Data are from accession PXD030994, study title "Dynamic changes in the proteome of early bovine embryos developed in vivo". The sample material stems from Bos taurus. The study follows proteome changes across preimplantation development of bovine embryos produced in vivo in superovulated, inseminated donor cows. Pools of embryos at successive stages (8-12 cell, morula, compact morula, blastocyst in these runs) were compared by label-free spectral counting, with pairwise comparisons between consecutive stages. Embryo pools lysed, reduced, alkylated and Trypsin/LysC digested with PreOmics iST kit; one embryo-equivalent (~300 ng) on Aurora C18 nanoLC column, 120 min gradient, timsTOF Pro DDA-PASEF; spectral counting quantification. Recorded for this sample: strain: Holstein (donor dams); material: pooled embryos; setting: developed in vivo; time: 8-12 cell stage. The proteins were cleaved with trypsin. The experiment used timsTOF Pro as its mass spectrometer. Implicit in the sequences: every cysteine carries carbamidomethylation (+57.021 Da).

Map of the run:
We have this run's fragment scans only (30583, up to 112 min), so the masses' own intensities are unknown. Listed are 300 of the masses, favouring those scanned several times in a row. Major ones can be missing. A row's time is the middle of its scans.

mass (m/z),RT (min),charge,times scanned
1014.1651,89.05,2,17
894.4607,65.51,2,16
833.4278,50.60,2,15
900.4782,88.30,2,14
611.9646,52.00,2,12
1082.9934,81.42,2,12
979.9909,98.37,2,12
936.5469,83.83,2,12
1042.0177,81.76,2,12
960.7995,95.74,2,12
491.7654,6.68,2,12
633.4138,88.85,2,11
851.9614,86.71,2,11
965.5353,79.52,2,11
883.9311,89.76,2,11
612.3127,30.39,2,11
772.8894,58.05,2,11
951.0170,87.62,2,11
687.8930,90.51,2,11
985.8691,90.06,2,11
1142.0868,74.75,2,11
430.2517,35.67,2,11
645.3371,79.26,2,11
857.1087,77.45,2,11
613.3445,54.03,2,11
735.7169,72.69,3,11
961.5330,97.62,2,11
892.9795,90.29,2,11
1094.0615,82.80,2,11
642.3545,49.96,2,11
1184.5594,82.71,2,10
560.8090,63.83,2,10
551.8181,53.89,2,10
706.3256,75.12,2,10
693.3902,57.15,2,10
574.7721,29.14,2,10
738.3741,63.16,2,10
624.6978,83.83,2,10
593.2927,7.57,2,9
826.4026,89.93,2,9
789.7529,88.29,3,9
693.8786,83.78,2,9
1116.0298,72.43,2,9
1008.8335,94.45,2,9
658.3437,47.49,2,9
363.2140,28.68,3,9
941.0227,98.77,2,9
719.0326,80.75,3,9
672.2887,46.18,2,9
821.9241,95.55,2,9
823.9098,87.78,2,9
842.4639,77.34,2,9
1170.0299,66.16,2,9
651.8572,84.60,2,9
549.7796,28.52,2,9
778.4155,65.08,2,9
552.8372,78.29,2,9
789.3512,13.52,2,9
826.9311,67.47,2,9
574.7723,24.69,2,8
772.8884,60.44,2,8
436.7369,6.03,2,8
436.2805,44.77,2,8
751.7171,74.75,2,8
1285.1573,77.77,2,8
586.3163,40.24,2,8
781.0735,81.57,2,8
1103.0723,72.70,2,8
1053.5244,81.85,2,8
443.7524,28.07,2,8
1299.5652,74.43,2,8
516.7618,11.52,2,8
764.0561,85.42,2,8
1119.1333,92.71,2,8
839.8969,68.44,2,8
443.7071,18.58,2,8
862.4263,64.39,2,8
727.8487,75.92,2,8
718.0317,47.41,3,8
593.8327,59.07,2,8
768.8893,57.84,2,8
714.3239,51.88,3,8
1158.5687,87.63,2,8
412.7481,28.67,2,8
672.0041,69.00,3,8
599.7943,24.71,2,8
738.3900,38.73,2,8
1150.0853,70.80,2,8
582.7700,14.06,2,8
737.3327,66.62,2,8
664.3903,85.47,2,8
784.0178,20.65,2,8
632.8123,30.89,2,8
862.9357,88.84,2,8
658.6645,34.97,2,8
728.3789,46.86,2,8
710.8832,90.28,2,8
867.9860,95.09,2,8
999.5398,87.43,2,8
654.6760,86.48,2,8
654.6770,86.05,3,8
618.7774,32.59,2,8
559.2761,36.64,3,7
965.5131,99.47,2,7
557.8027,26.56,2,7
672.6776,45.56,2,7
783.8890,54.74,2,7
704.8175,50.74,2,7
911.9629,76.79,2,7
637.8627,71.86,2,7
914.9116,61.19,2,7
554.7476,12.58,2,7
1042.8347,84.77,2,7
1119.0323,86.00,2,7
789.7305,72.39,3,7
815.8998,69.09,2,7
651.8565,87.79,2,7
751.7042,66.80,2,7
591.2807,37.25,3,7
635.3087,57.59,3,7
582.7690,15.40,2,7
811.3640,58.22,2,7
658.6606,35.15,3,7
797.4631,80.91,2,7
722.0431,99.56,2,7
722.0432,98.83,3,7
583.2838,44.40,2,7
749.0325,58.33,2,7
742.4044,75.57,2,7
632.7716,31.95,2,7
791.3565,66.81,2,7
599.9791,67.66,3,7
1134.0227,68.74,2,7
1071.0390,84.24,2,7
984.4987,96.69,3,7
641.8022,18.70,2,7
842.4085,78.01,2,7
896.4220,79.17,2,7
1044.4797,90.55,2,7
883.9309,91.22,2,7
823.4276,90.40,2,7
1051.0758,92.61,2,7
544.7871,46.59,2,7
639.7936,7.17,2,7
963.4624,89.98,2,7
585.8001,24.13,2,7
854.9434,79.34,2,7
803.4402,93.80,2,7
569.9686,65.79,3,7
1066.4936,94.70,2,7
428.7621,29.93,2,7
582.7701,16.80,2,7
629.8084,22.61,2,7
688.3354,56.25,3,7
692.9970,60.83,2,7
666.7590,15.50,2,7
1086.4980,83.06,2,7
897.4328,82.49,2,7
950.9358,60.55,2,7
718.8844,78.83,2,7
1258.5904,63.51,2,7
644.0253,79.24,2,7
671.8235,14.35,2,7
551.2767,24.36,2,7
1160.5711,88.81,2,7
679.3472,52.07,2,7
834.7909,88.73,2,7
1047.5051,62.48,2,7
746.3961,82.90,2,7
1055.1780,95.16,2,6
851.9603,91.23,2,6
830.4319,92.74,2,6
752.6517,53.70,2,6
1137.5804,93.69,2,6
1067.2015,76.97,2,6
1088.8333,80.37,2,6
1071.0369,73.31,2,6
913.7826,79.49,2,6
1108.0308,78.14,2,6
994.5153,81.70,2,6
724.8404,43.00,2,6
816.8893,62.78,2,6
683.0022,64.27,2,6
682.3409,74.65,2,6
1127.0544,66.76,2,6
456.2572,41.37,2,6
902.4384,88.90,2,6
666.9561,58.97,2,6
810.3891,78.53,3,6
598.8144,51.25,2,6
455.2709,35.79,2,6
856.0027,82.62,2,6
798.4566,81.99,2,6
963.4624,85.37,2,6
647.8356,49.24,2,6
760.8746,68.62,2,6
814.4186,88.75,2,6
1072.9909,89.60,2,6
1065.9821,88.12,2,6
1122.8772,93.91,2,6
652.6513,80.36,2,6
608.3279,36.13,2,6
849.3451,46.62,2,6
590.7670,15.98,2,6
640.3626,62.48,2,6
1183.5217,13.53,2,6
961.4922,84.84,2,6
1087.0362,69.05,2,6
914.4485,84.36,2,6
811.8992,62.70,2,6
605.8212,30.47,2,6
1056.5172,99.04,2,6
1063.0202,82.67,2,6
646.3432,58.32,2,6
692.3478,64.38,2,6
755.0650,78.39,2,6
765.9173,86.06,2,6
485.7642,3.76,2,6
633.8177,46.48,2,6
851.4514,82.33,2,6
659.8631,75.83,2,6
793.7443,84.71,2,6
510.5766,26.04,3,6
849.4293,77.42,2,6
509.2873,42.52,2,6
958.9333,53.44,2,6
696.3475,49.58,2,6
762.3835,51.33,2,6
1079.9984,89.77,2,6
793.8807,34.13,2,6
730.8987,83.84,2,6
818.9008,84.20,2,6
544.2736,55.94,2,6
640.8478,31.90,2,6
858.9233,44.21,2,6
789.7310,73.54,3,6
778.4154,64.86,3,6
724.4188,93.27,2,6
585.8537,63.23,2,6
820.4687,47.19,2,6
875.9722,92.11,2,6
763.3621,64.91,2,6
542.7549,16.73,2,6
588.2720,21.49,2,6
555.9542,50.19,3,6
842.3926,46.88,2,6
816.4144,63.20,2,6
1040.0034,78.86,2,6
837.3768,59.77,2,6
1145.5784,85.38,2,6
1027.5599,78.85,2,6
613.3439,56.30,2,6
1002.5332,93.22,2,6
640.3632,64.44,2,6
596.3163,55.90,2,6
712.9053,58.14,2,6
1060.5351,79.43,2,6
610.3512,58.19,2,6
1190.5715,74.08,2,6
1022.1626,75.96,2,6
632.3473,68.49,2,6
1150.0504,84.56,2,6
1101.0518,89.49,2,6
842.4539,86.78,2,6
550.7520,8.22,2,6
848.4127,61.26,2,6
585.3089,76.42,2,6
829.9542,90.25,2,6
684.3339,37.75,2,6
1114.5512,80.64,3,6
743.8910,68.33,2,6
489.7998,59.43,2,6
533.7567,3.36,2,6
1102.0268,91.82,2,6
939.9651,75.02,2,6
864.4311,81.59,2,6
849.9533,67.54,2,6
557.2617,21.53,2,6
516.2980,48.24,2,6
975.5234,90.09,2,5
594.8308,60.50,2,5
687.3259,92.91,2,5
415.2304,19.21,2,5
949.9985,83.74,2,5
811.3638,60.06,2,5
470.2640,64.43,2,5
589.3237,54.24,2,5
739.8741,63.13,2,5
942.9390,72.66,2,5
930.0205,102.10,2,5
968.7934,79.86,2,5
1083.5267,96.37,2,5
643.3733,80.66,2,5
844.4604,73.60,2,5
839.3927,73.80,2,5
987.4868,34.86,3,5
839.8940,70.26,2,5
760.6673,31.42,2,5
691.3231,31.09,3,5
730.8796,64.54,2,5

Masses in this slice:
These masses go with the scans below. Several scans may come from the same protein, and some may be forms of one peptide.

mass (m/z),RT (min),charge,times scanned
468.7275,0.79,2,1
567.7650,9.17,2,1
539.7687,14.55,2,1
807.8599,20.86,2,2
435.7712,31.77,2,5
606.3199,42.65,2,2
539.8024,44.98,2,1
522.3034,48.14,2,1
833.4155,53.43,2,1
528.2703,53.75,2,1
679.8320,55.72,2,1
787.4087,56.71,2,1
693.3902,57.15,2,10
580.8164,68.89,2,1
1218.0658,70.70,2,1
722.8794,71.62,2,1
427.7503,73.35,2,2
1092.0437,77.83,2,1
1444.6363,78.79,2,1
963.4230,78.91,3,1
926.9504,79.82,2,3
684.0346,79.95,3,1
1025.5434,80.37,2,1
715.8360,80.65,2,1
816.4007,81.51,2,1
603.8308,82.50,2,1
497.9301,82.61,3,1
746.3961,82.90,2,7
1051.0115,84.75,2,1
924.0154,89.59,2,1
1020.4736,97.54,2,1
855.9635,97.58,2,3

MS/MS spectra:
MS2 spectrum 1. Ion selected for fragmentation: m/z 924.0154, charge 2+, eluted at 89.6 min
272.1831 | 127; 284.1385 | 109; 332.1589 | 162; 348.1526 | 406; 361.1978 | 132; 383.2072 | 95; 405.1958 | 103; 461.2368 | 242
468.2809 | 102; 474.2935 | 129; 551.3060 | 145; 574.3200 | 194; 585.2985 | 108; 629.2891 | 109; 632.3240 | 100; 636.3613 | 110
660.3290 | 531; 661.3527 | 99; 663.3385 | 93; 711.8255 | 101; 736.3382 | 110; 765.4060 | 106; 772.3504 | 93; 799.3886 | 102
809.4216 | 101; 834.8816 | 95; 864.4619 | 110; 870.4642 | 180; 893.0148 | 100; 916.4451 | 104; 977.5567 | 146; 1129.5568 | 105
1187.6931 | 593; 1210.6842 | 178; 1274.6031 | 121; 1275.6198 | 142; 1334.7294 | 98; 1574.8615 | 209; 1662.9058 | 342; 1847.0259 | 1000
Best hit: IASLQM(ox)PLLNLYLDVK
Match probability: 0.90
Fragment assignments:
474.2935 y4
864.4619 y7
977.5567 y8
1187.6931 y10
1334.7294 y11
1662.9058 y14
660.3290 b6
870.4642 b8
1210.6842 b11
1847.0259 precursor
Further peaks fit a co-eluting peptide: AEFLIFM(ox)NTELGAFTK/2 at m/z 924.46, with b3 348.1526, b4 461.2368, b5 574.3200, y7 765.4060, y11 1274.6031

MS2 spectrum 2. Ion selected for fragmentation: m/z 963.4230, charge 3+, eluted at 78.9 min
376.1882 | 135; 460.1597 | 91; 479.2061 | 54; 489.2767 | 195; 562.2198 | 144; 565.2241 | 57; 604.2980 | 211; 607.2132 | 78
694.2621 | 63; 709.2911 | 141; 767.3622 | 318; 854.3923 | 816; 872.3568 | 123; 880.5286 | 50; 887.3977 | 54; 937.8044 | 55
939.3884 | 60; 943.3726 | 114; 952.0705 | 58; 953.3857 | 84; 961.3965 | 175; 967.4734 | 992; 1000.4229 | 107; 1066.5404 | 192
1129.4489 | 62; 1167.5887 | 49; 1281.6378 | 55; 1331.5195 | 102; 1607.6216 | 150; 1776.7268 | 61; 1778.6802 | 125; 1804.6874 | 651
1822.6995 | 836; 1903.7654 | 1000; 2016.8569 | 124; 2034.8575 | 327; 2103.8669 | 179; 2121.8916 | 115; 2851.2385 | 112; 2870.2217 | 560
Best hit: QTGQM(ox)FYQESDFENTVISYDLSNR
Match probability: 0.99
Fragment assignments:
376.1882 y3
489.2767 y4
604.2980 y5
767.3622 y6
854.3923 y7
967.4734 y8
1066.5404 y9
1167.5887 y10
1281.6378 y11
562.2198 b5
709.2911 b6
872.3568 b7
1000.4229 b8
1129.4489 b9
1331.5195 b11
1607.6216 b13
1822.6995 b15
2034.8575 b17
2121.8916 b18
1804.6874 b15-18
1903.7654 b16-18
2016.8569 b17-18
2103.8669 b18-18
460.1597 QESD internal
479.2061 ISYD internal

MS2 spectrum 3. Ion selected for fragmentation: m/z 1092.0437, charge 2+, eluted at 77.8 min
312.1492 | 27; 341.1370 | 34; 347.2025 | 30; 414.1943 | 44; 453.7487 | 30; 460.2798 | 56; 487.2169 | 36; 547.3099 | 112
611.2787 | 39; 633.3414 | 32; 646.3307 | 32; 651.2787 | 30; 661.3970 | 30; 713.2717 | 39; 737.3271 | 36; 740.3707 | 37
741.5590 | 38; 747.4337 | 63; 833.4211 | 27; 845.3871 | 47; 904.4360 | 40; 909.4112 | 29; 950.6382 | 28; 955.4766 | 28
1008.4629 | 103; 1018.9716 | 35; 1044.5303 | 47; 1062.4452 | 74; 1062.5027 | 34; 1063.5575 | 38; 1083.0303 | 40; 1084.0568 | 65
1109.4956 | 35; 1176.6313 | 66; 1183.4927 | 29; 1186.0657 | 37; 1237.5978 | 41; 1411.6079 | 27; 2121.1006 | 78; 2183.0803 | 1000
Best hit: YLNEELM(ox)VLNSNSISLTAR
Match probability: 0.90
Fragment assignments:
347.2025 y3
460.2798 y4
547.3099 y5
747.4337 y7
909.4112 b7
1008.4629 b8
1044.5303 y10-18
1083.0303 precursor-18^2+
2183.0803 precursor

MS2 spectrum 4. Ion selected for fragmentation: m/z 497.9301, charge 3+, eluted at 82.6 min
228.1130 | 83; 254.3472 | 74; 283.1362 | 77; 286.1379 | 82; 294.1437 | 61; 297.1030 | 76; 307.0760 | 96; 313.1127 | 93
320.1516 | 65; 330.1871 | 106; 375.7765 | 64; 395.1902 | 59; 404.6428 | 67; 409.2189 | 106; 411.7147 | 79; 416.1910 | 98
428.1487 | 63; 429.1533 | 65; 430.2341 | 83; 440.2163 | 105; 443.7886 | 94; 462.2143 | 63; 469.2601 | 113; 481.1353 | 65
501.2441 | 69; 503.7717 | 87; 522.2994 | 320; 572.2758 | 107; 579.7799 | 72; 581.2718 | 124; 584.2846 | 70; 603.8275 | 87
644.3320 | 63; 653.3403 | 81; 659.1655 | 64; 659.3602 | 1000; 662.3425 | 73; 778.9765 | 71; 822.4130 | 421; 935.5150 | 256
Best hit: GIDISALYHLSFR
Match probability: 0.99
Fragment assignments:
409.2189 y3
522.2994 y4
659.3602 y5
330.1871 y5^2+
822.4130 y6
411.7147 y6^2+
935.5150 y7
503.7717 y8^2+
603.8275 y10^2+
286.1379 b3
501.2441 YHLS internal

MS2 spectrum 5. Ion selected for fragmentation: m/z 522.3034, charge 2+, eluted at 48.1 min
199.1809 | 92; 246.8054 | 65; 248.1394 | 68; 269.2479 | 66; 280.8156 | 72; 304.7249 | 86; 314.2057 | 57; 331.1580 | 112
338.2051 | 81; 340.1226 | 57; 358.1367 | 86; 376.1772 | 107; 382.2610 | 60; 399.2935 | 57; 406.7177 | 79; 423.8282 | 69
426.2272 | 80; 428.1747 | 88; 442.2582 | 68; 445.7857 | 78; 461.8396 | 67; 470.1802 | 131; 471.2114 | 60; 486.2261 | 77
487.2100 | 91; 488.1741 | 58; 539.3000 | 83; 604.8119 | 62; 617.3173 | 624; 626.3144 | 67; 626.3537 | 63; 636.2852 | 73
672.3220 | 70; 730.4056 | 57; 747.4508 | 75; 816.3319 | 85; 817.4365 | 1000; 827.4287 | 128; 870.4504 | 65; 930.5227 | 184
Best hit: LLSLLQNDK
Match probability: 0.99
Fragment assignments:
376.1772 y3
617.3173 y5
730.4056 y6
817.4365 y7
930.5227 y8
314.2057 b3
486.2261 y4-18
487.2100 y4-17
199.1809 a2
358.1367 QND internal

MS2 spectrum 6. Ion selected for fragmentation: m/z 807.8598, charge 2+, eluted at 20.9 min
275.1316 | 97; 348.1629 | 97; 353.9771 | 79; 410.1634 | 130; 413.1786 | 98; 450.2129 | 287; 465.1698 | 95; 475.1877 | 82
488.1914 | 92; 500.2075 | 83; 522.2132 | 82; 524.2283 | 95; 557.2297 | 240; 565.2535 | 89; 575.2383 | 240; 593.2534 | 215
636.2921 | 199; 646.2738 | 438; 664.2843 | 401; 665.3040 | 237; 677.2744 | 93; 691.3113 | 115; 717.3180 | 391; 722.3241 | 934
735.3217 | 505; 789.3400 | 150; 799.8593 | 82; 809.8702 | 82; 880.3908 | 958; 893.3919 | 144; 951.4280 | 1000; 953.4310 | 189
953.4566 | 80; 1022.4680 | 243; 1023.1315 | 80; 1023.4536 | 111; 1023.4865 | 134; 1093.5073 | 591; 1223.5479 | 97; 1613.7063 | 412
Best hit: GTSFEAAAASGGSASSEK
Match probability: 0.90
Fragment assignments:
450.2129 y4
665.3040 y7
722.3241 y8
880.3908 y10
951.4280 y11
1022.4680 y12
1093.5073 y13
522.2132 b5
593.2534 b6
664.2843 b7
735.3217 b8
893.3919 b10
575.2383 b6-18
646.2738 b7-18
717.3180 b8-18
565.2535 a6
636.2921 a7

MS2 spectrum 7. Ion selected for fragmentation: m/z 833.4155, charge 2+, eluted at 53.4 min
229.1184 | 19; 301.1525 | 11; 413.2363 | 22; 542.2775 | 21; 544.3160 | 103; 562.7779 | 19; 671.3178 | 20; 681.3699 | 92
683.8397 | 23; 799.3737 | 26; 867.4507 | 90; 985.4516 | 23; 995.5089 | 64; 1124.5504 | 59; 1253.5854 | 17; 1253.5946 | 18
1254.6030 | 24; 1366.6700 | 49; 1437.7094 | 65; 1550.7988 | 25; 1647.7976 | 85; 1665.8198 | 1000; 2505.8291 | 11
Best hit: DLALEEQWHGQAIR
Match probability: 0.99
Fragment assignments:
544.3160 y5
681.3699 y6
867.4507 y7
995.5089 y8
1124.5504 y9
562.7779 y9^2+
1253.5946 y10
1366.6700 y11
683.8397 y11^2+
1437.7094 y12
1550.7988 y13
229.1184 b2
413.2363 b4
542.2775 b5
671.3178 b6
799.3737 b7
985.4516 b8
1665.8198 precursor
1254.6030 y10 isotope

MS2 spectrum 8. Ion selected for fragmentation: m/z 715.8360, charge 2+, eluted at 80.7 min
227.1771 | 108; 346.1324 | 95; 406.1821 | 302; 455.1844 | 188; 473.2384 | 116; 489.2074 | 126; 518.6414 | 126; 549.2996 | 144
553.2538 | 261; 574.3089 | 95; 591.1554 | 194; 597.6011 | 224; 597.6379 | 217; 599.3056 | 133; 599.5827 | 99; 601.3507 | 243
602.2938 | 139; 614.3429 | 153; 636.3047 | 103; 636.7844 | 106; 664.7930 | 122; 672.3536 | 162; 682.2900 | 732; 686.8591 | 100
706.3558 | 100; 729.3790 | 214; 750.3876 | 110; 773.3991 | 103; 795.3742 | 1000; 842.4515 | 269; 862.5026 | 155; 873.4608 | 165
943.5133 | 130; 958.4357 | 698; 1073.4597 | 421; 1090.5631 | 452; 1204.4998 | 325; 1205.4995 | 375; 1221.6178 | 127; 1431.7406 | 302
Best hit: LLMDYLEFCAR
Match probability: 0.99
Fragment assignments:
406.1821 y3
553.2538 y4
682.2900 y5
795.3742 y6
958.4357 y7
1073.4597 y8
1204.4998 y9
473.2384 b4
636.3047 b5
1205.4995 y9 isotope

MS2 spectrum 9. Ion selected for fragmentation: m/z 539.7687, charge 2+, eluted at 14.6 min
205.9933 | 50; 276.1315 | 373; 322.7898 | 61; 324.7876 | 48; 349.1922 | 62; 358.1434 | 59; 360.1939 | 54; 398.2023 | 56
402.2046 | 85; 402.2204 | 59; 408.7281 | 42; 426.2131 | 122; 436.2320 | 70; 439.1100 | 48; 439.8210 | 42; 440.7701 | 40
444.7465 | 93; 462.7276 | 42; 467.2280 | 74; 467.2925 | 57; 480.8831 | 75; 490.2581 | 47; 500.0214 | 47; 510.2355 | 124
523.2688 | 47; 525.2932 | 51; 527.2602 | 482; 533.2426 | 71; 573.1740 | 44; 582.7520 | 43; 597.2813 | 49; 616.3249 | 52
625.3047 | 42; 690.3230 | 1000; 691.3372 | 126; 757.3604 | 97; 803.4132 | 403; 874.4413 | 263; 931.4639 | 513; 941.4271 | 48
Best hit: FGALYTHNR
Match probability: 0.99
Fragment assignments:
426.2131 y3
527.2602 y4
690.3230 y5
803.4132 y6
402.2046 y6^2+
874.4413 y7
931.4639 y8
276.1315 b3
510.2355 y4-17

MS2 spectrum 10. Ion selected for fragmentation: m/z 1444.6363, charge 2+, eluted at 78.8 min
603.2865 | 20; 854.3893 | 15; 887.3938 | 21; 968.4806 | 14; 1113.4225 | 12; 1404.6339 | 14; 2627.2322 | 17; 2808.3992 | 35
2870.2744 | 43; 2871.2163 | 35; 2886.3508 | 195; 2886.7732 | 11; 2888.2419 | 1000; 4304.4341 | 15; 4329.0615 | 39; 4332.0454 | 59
Best hit: QTGQM(ox)FYQESDFENTVISYDLSNR
Match probability: 0.60
Other contenders: another sequence or form (0.40)
Fragment assignments:
854.3893 y7

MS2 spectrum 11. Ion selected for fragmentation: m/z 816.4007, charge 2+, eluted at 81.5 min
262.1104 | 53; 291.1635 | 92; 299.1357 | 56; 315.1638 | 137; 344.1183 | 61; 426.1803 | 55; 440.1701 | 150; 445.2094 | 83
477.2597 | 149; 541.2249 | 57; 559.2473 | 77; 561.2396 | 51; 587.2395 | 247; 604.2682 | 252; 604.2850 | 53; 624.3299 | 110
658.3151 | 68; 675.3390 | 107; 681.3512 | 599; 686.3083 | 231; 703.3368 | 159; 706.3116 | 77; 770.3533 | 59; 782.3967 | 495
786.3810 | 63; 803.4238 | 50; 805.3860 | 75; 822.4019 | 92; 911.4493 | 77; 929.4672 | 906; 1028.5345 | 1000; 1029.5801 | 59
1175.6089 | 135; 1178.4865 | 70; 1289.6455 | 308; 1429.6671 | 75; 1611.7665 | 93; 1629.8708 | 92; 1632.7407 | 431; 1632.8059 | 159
Best hit: GGDINFVFTGFSVSGK
Match probability: 0.99
Fragment assignments:
291.1635 y3
477.2597 y5
624.3299 y6
681.3512 y7
782.3967 y8
929.4672 y9
1028.5345 y10
1175.6089 y11
1289.6455 y12
604.2682 b6
703.3368 b7
911.4493 y9-18
440.1701 b5-17
587.2395 b6-17
686.3083 b7-17
675.3390 a7

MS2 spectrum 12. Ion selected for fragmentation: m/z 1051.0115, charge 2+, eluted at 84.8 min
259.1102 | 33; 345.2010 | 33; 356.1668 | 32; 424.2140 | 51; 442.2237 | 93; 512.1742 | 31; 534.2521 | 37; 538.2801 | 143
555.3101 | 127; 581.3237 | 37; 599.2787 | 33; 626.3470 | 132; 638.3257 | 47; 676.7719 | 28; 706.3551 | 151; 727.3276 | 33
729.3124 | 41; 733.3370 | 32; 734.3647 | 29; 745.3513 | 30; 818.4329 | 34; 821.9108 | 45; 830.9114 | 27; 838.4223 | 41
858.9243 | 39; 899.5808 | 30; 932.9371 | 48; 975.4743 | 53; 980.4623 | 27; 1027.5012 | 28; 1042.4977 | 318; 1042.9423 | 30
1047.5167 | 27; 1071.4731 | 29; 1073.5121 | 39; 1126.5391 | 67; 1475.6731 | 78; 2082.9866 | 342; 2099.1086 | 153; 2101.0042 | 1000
Best hit: QELALAGYEFCISTLEEK
Match probability: 0.90
Fragment assignments:
706.3551 y6
1126.5391 y9
1475.6731 y12
442.2237 b4
555.3101 b5
626.3470 b6
975.4743 b9
424.2140 b4-18
538.2801 b5-17
1042.4977 precursor-17^2+
2101.0042 precursor

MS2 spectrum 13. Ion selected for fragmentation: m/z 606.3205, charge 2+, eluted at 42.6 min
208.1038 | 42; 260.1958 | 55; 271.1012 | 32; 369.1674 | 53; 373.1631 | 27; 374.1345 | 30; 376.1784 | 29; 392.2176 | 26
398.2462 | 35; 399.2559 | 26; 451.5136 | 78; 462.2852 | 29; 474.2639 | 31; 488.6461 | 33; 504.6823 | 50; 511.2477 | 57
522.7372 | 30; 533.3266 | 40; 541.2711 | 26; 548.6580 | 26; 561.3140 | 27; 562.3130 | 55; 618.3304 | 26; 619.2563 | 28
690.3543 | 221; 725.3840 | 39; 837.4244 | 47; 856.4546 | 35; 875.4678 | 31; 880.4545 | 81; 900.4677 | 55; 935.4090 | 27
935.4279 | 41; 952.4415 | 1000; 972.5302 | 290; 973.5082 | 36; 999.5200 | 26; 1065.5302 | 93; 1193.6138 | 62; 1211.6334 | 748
Best hit: RQLYEFDIK
Match probability: 0.99
Fragment assignments:
260.1958 y2
398.2462 b3
561.3140 b4
690.3543 b5
837.4244 b6
952.4415 b7
1065.5302 b8
935.4279 b7-17
1211.6334 precursor

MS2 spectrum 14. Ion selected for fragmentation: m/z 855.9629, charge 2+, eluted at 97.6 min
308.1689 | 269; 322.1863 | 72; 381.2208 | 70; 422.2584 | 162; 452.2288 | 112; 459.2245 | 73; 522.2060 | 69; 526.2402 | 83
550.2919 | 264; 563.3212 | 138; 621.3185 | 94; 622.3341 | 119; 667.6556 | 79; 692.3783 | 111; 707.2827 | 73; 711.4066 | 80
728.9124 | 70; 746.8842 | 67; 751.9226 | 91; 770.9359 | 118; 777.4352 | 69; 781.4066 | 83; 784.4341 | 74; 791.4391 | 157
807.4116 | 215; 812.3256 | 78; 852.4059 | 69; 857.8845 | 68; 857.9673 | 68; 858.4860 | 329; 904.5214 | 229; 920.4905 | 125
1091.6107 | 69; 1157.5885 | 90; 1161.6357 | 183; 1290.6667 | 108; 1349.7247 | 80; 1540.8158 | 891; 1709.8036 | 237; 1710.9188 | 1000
Best hit: AVHLEAWLVEAIFGR
Match probability: 0.99
Fragment assignments:
563.3212 y5
692.3783 y6
791.4391 y7
904.5214 y8
1161.6357 y10
1290.6667 y11
1540.8158 y13
308.1689 b3
550.2919 b5
621.3185 b6
807.4116 b7
920.4905 b8
1710.9188 precursor

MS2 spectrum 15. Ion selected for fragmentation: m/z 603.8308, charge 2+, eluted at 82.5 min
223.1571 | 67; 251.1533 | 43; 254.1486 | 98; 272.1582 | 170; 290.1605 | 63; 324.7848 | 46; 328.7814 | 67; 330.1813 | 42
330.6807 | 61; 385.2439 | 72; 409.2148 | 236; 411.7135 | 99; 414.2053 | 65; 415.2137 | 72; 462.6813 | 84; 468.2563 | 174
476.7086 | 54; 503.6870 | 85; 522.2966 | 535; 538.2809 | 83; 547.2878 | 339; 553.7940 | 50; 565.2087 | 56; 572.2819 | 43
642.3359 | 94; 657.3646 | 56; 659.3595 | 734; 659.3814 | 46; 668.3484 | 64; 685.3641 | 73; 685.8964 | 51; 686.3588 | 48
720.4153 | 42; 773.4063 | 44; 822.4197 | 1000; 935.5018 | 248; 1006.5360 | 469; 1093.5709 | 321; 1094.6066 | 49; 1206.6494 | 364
Compared with scan 4, the neutral mass is about 285.12 Da lighter. Recurring here: that scan's y3, y4, y5, y5^2+, y6, y6^2+ and y7.
Best hit: ISALYHLSFR
Match probability: 0.99
Fragment assignments:
409.2148 y3
522.2966 y4
659.3595 y5
330.1813 y5^2+
822.4197 y6
411.7135 y6^2+
935.5018 y7
468.2563 y7^2+
1006.5360 y8
1093.5709 y9
547.2878 y9^2+
272.1582 b3
385.2439 b4
685.3641 b6
642.3359 y5-17
538.2809 y9-18^2+
254.1486 b3-18
657.3646 a6
1206.6494 precursor

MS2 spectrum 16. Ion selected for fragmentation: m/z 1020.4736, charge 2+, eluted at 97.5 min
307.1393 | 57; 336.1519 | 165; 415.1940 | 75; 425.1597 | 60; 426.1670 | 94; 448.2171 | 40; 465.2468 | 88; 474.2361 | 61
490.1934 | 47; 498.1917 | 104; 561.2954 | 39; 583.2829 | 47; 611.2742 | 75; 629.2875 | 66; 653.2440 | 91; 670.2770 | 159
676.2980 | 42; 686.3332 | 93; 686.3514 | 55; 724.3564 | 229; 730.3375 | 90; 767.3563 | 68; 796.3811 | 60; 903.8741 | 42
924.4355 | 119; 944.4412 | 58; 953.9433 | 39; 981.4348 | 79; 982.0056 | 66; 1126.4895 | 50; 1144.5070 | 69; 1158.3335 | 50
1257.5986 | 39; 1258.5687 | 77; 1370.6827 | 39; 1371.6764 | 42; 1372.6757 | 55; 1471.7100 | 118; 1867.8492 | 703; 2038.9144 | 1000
Best hit: GPIQSM(ox)FFGYLLYGNYPG
Match probability: 0.90
Fragment assignments:
336.1519 y3
670.2770 y6
924.4355 b8
981.4348 b9
1144.5070 b10
1257.5986 b11
1370.6827 b12
1867.8492 b16
490.1934 y5-17
653.2440 y6-17
465.2468 b5-18
1126.4895 b10-18
448.2171 LYGN internal
498.1917 YGNY internal
1371.6764 b12 isotope
1372.6757 b12 2nd isotope

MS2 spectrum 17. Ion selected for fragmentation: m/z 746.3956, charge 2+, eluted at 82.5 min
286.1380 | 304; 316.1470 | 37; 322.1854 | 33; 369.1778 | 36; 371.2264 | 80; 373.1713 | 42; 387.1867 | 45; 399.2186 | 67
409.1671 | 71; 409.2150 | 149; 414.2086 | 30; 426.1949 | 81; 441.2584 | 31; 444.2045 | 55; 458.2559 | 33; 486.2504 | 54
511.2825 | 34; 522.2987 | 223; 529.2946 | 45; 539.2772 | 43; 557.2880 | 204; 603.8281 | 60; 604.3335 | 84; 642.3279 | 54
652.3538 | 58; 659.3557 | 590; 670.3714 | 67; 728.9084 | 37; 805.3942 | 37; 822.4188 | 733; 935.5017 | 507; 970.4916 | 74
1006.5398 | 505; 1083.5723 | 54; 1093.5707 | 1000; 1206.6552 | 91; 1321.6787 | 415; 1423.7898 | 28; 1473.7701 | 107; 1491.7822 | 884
The same neutral mass as scan 4, at another charge and at about the same time. Recurring here: scan 4's b3, y3, y4, y5, y6, y7 and y10^2+.
Best hit: GIDISALYHLSFR
Match probability: 0.99
Fragment assignments:
322.1854 y2
409.2150 y3
522.2987 y4
659.3557 y5
822.4188 y6
935.5017 y7
1006.5398 y8
1093.5707 y9
1206.6552 y10
603.8281 y10^2+
1321.6787 y11
286.1380 b3
399.2186 b4
486.2504 b5
557.2880 b6
670.3714 b7
970.4916 b9
1083.5723 b10
642.3279 y5-17
805.3942 y6-17
539.2772 b6-18
652.3538 b7-18
371.2264 a4
458.2559 a5
529.2946 a6
1491.7822 precursor
316.1470 DIS internal
387.1867 DISA internal
414.2086 LYH internal
604.3335 y10^2+ isotope

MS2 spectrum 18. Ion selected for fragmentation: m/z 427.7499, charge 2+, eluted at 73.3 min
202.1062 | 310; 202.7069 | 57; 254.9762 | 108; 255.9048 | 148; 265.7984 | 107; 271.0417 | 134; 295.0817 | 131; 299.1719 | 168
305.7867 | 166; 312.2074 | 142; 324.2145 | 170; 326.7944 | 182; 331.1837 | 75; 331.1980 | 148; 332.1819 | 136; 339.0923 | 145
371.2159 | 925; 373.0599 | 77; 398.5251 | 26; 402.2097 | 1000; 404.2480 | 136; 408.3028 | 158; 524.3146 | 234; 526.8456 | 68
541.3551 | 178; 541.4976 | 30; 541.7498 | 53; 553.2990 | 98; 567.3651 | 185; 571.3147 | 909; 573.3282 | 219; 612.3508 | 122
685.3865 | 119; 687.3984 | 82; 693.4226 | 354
Best hit: not identified

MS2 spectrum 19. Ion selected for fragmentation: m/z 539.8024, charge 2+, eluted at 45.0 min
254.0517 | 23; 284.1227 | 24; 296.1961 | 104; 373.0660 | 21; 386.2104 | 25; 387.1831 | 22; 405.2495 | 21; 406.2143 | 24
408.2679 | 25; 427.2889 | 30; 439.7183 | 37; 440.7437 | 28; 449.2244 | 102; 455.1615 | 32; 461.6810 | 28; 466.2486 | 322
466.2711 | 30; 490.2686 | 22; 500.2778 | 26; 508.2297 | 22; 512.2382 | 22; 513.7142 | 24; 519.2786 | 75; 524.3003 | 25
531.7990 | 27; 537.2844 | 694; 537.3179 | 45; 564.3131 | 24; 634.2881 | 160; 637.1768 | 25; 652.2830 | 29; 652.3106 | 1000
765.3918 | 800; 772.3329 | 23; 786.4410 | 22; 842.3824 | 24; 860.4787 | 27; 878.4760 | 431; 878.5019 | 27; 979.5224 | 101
Best hit: LLSLWGFSR
Match probability: 0.65
Other contenders: LSLLWGFSR (0.10); another sequence or form (0.25)
The order of two neighbouring residues is in doubt.
Fragment assignments (best match):
466.2486 y4
652.3106 y5
765.3918 y6
427.2889 b4
296.1961 b3-18

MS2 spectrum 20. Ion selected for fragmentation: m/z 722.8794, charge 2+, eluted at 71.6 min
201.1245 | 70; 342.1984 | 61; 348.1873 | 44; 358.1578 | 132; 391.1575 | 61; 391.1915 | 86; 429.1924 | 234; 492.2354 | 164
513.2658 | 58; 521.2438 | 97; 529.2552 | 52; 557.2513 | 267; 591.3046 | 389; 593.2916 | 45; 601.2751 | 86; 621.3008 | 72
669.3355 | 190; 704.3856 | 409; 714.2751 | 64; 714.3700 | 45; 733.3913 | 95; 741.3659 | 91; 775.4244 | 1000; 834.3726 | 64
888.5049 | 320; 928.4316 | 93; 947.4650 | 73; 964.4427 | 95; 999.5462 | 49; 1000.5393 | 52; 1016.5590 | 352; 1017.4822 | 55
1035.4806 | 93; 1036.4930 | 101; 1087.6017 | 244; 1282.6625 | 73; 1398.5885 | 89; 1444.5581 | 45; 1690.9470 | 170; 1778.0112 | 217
Best hit: DLEAQIAIVTESR
Match probability: 0.99
Fragment assignments:
391.1915 y3
492.2354 y4
591.3046 y5
704.3856 y6
775.4244 y7
888.5049 y8
1016.5590 y9
1087.6017 y10
358.1578 b3
429.1924 b4
557.2513 b5
741.3659 b7
999.5462 y9-17
201.1245 a2
529.2552 a5
714.3700 precursor-17^2+

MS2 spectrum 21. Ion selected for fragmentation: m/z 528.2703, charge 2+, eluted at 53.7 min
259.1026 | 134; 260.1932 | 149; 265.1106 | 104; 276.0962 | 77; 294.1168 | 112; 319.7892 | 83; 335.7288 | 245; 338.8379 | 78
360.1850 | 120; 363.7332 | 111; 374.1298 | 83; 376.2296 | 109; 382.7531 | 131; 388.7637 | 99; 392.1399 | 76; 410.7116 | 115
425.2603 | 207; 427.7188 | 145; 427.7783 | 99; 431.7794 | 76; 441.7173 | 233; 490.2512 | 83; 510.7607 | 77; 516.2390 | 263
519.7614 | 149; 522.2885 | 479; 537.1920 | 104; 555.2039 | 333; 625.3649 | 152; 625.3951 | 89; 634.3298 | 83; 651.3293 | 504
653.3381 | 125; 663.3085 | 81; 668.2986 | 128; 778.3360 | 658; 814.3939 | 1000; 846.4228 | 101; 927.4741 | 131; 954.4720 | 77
Best hit: QLYEFDIK
Match probability: 0.99
Fragment assignments:
260.1932 y2
522.2885 y4
651.3293 y5
814.3939 y6
927.4741 y7
516.2390 b4-18
663.3085 b5-18
778.3360 b6-18
519.7614 precursor-17^2+
374.1298 EFD-18 internal
392.1399 EFD internal
555.2039 YEFD internal

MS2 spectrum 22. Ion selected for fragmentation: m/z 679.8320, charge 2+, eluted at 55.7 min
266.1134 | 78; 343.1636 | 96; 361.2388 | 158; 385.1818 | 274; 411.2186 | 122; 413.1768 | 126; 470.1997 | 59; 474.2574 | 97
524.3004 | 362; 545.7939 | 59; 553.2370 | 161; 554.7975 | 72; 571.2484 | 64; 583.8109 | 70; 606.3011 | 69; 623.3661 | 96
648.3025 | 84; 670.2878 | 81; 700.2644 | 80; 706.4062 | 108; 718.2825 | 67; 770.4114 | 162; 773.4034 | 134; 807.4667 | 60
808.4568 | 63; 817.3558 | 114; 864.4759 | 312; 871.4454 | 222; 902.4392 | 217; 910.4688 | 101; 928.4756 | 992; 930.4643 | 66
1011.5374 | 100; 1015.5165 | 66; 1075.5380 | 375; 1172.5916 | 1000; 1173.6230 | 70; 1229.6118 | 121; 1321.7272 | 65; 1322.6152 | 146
Best hit: EGPFGTM(ox)VYTIK
Match probability: 0.99
Fragment assignments:
361.2388 y3
524.3004 y4
623.3661 y5
770.4114 y6
871.4454 y7
928.4756 y8
1075.5380 y9
1172.5916 y10
1229.6118 y11
706.4062 y6-64
864.4759 y8-64
910.4688 y8-18
1011.5374 y9-64
606.3011 y11-18^2+
266.1134 b3-18
413.1768 b4-18
470.1997 b5-18
571.2484 b6-18
718.2825 b7-18
817.3558 b8-18

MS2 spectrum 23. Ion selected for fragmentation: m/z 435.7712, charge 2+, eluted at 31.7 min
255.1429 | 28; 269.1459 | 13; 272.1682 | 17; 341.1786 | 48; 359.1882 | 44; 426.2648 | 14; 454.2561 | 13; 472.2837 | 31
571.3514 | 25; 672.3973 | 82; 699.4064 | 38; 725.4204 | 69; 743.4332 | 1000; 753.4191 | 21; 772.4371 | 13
Best hit: VVTVEPVK
Match probability: 0.90
Fragment assignments:
472.2837 y4
571.3514 y5
672.3973 y6

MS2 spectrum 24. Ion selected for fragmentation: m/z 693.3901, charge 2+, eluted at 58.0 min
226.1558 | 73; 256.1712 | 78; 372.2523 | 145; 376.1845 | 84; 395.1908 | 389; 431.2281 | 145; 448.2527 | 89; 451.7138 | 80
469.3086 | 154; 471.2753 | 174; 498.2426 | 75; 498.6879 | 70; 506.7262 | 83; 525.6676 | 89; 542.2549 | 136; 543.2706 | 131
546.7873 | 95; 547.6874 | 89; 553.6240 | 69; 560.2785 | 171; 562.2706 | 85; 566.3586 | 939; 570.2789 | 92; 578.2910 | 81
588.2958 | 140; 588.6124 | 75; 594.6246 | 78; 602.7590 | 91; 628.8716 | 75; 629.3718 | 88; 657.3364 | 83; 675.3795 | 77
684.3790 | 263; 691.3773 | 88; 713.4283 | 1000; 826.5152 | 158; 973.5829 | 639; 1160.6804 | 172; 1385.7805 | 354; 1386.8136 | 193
Best hit: EPSVFIFPPKPK
Match probability: 0.99
Fragment assignments:
469.3086 y4
566.3586 y5
713.4283 y6
826.5152 y7
973.5829 y8
628.8716 y11^2+
560.2785 b5
226.1558 y2-18
395.1908 b4-18
542.2549 b5-18
684.3790 precursor-18^2+
1385.7805 precursor
431.2281 PSVF internal
691.3773 PSVFIF internal
629.3718 y11^2+ isotope

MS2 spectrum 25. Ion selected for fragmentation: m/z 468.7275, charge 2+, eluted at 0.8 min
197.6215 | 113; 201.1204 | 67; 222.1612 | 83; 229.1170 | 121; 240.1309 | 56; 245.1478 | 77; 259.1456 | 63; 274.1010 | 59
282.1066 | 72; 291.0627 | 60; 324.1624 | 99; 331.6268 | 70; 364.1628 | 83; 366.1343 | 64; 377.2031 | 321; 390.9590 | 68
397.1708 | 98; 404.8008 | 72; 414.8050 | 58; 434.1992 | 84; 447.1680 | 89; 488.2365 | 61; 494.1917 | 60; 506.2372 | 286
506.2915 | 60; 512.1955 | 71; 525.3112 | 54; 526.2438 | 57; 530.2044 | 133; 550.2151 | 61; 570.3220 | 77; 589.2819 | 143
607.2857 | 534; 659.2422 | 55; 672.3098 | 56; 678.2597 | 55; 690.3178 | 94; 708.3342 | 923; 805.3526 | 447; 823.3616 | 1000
Best hit: LDTTETEK
Match probability: 0.99
Fragment assignments:
377.2031 y3
506.2372 y4
607.2857 y5
708.3342 y6
823.3616 y7
229.1170 b2
488.2365 y4-18
589.2819 y5-18
690.3178 y6-18
805.3526 y7-18
201.1204 a2
447.1680 DTTE internal

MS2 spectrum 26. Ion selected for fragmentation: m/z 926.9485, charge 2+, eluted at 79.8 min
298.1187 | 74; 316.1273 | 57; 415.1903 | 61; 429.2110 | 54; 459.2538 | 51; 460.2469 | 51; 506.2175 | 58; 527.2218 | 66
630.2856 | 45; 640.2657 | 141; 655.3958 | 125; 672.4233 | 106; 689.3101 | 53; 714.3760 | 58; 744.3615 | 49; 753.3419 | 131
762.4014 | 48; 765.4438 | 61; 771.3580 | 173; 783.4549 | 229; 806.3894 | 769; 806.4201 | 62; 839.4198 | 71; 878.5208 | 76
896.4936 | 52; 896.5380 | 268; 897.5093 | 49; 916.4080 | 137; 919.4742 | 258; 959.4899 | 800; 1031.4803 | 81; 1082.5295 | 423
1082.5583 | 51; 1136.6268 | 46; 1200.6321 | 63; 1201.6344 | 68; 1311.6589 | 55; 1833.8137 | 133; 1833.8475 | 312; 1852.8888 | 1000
Best hit: EWIDNIYLPSYHFR
Match probability: 0.90
Fragment assignments:
459.2538 y3
806.3894 y6
919.4742 y7
460.2469 y7^2+
1082.5295 y8
316.1273 b2
429.2110 b3
771.3580 b6
298.1187 b2-18
640.2657 b5-18
753.3419 b6-18
916.4080 b7-18
1852.8888 precursor

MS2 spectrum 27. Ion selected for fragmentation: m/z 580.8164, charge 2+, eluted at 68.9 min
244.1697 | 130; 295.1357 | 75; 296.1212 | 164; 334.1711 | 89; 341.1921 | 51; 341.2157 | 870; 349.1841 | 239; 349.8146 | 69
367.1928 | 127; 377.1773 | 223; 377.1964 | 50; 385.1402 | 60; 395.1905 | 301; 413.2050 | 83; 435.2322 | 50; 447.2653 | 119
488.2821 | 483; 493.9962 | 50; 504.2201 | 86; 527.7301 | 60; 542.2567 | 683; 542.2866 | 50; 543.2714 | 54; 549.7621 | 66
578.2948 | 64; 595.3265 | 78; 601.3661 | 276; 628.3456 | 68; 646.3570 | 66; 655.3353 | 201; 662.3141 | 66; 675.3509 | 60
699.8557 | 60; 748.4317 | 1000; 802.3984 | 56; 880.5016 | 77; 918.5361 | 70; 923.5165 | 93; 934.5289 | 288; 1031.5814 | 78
Against scan 24, this peptide measures about 225.15 Da lighter. Shifted by that mass: scan 24's y5 to 341.2157 (y3 here), y6 to 488.2821 (y4 here), y7 to 601.3661 (y5 here), y8 to 748.4317 (y6 here).
Best hit: EPSVFIFPPK
Match probability: 0.99
Fragment assignments:
341.2157 y3
488.2821 y4
601.3661 y5
748.4317 y6
934.5289 y8
1031.5814 y9
413.2050 b4
296.1212 b3-18
395.1905 b4-18
542.2567 b5-18
655.3353 b6-18
802.3984 b7-18
334.1711 SVF internal

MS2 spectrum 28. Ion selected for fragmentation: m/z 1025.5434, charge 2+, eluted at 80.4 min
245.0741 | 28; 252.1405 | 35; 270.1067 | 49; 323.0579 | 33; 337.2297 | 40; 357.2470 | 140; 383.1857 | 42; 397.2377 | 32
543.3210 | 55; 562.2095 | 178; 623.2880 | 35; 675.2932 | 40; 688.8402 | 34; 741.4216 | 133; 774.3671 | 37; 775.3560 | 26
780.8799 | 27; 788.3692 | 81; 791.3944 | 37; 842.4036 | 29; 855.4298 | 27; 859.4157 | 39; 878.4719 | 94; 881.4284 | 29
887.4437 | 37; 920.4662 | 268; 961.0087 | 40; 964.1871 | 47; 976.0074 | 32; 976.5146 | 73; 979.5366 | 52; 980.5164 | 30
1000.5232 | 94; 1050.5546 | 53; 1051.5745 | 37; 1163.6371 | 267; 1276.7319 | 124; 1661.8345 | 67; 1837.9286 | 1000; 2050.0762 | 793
Best hit: VLPGDYEILATHPTWPLK
Match probability: 0.99
Fragment assignments:
357.2470 y3
543.3210 y4
741.4216 y6
878.4719 y7
979.5366 y8
1050.5546 y9
1163.6371 y10
1276.7319 y11
1837.9286 y16
976.0074 y17^2+
774.3671 b7
887.4437 b8
1000.5232 b9
2050.0762 precursor
270.1067 PGD internal
383.1857 LPGD internal
562.2095 PGDYE internal
675.2932 PGDYEI internal

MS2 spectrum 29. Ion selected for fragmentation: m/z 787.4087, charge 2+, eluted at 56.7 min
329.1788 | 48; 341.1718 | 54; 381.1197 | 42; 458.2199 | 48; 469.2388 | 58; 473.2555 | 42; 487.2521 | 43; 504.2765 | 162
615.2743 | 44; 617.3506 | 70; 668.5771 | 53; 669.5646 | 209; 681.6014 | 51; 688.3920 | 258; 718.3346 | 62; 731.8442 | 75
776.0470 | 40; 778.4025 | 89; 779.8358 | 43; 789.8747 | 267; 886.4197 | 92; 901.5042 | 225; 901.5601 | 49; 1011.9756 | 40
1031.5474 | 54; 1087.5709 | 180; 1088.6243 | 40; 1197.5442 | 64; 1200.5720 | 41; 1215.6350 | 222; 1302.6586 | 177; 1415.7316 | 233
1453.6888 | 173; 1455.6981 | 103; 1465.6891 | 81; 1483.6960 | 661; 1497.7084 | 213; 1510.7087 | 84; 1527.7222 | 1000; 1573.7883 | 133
Best hit: SALSGAGENVALESLR
Match probability: 0.99
Fragment assignments:
504.2765 y4
617.3506 y5
688.3920 y6
901.5042 y8
1087.5709 y10
1215.6350 y12
1302.6586 y13
1415.7316 y14
487.2521 b6
886.4197 b10
469.2388 b6-18
778.4025 precursor-18^2+
329.1788 ALSG internal

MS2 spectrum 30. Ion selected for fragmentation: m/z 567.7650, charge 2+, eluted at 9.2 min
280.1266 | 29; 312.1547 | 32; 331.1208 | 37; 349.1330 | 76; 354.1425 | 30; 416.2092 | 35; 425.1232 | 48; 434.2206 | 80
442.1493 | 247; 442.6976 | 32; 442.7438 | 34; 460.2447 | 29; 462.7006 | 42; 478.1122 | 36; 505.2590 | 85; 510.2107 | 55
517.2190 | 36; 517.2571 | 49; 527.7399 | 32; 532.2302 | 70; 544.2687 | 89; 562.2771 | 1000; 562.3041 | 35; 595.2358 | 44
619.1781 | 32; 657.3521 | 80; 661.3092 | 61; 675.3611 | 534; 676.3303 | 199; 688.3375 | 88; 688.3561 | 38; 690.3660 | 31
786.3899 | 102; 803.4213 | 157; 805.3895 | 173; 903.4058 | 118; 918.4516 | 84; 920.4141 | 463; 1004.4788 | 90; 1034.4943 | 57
Best hit: ESDQLGADATK
Match probability: 0.99
Fragment assignments:
434.2206 y4
505.2590 y5
562.2771 y6
675.3611 y7
803.4213 y8
918.4516 y9
416.2092 y4-18
544.2687 y6-18
657.3521 y7-18
786.3899 y8-17
442.1493 b4-18
331.1208 SDQ internal

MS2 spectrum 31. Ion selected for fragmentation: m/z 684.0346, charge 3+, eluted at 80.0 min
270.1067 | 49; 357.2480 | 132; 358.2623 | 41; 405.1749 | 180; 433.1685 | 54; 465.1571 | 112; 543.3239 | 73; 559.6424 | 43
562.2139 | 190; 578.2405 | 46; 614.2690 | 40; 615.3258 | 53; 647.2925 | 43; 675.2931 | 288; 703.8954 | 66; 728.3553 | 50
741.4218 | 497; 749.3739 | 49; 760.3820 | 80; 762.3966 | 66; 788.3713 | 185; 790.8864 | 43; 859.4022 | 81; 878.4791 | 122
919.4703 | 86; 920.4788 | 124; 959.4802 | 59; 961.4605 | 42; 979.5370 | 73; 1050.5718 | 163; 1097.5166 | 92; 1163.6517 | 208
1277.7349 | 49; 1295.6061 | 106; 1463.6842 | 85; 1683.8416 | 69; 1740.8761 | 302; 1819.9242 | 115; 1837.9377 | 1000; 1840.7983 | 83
Same neutral mass as scan 28, in a different charge state and at about the same time. Shared peaks include scan 28's y3, y4, y6, y7, y8, y9, y10 and y16.
Best hit: VLPGDYEILATHPTWPLK
Match probability: 0.99
Fragment assignments:
357.2480 y3
543.3239 y4
741.4218 y6
878.4791 y7
979.5370 y8
1050.5718 y9
1163.6517 y10
1683.8416 y14
1740.8761 y15
1837.9377 y16
919.4703 y16^2+
1819.9242 y16-18
270.1067 PGD internal
433.1685 PGDY internal
465.1571 GDYE internal
562.2139 PGDYE internal
675.2931 PGDYEI internal

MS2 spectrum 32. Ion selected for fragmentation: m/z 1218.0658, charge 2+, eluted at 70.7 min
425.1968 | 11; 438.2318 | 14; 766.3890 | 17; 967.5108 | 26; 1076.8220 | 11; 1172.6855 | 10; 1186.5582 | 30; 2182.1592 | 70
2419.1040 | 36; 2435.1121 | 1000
Best hit: EVASAM(ox)SCFGYLHSISGIAQYK
Match probability: 0.60
Other contenders: another sequence or form (0.40)
Fragment assignments:
438.2318 y3

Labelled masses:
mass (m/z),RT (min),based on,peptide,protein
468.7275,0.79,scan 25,LDTTETEK,Protein HP-25 homolog 2 (Q2KIU3)
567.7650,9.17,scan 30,ESDQLGADATK,EPB41L2
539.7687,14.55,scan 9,FGALYTHNR,ACCSL
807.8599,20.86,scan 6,GTSFEAAAASGGSASSEK,ETFA
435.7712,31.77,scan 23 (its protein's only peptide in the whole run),VVTVEPVK,ZNF638 (rests on one peptide)
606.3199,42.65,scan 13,RQLYEFDIK,GNS
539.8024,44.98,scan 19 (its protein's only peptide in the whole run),LLSLWGFSR (uncertain),"CIDE-N domain-containing protein (G3N0R6), if the peptide is right (rests on one peptide)"
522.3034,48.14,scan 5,LLSLLQNDK,SPR
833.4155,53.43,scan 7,DLALEEQWHGQAIR,ACCSL
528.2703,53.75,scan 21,QLYEFDIK,GNS
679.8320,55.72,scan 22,EGPFGTM(ox)VYTIK,TIMP3
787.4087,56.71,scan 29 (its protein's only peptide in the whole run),SALSGAGENVALESLR,KIF14 (rests on one peptide)
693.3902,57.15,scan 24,EPSVFIFPPKPK,Ig-like domain-containing protein (A0AAA9T0J6)
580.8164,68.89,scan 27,EPSVFIFPPK,Ig-like domain-containing protein (A0AAA9T0J6)
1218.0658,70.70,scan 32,EVASAM(ox)SCFGYLHSISGIAQYK (uncertain),"ACCSL, if the peptide is right"
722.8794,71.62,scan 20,DLEAQIAIVTESR,PGS1
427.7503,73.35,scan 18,unlabelled,-
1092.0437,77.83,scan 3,YLNEELM(ox)VLNSNSISLTAR,LMO7
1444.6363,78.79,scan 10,QTGQM(ox)FYQESDFENTVISYDLSNR (uncertain),"ACCSL, if the peptide is right"
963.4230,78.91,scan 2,QTGQM(ox)FYQESDFENTVISYDLSNR,ACCSL
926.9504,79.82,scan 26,EWIDNIYLPSYHFR,ACCSL
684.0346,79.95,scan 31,VLPGDYEILATHPTWPLK,Uncharacterized protein (F1MF76)
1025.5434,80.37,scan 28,VLPGDYEILATHPTWPLK,Uncharacterized protein (F1MF76)
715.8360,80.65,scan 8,LLMDYLEFCAR,BCL2L10
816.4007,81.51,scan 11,GGDINFVFTGFSVSGK,Uncharacterized protein (F1MF76)
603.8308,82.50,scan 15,ISALYHLSFR,ACCSL
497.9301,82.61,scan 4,GIDISALYHLSFR,ACCSL
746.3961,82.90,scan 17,GIDISALYHLSFR,ACCSL
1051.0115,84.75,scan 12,QELALAGYEFCISTLEEK,TTC19
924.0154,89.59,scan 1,IASLQM(ox)PLLNLYLDVK,COMMD8
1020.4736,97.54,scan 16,GPIQSM(ox)FFGYLLYGNYPG,Protein HP-25 homolog 2 (Q2KIU3)
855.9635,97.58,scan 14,AVHLEAWLVEAIFGR,KHDC3L

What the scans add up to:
- Scans 2, 4, 7, 9, 15, 17 and 26: 6 peptides of 1-aminocyclopropane-1-carboxylate synthase homolog (inactive) like (ACCSL, A0AAA9T1J8). These scans cover residues 188-201, 252-288, 541-549 and 580-593 of its 723 residues. Scans 10 and 32 may belong here too.
- Scans 11, 28 and 31: 2 peptides of Uncharacterized protein (LOC515570, F1MF76). These scans cover residues 119-134 and 176-193 of its 1222 residues.
- Scans 13 and 21: 2 peptides of N-acetylglucosamine-6-sulfatase (GNS, Q1LZH9). These scans cover residues 349-357 of its 560 residues.
- Scans 16 and 25: 2 peptides of Protein HP-25 homolog 2 (Q2KIU3). These scans cover residues 190-215 of its 215 residues.
- Scans 24 and 27: 2 peptides of Ig-like domain-containing protein (A0AAA9T0J6). These scans cover residues 82-93 of its 364 residues.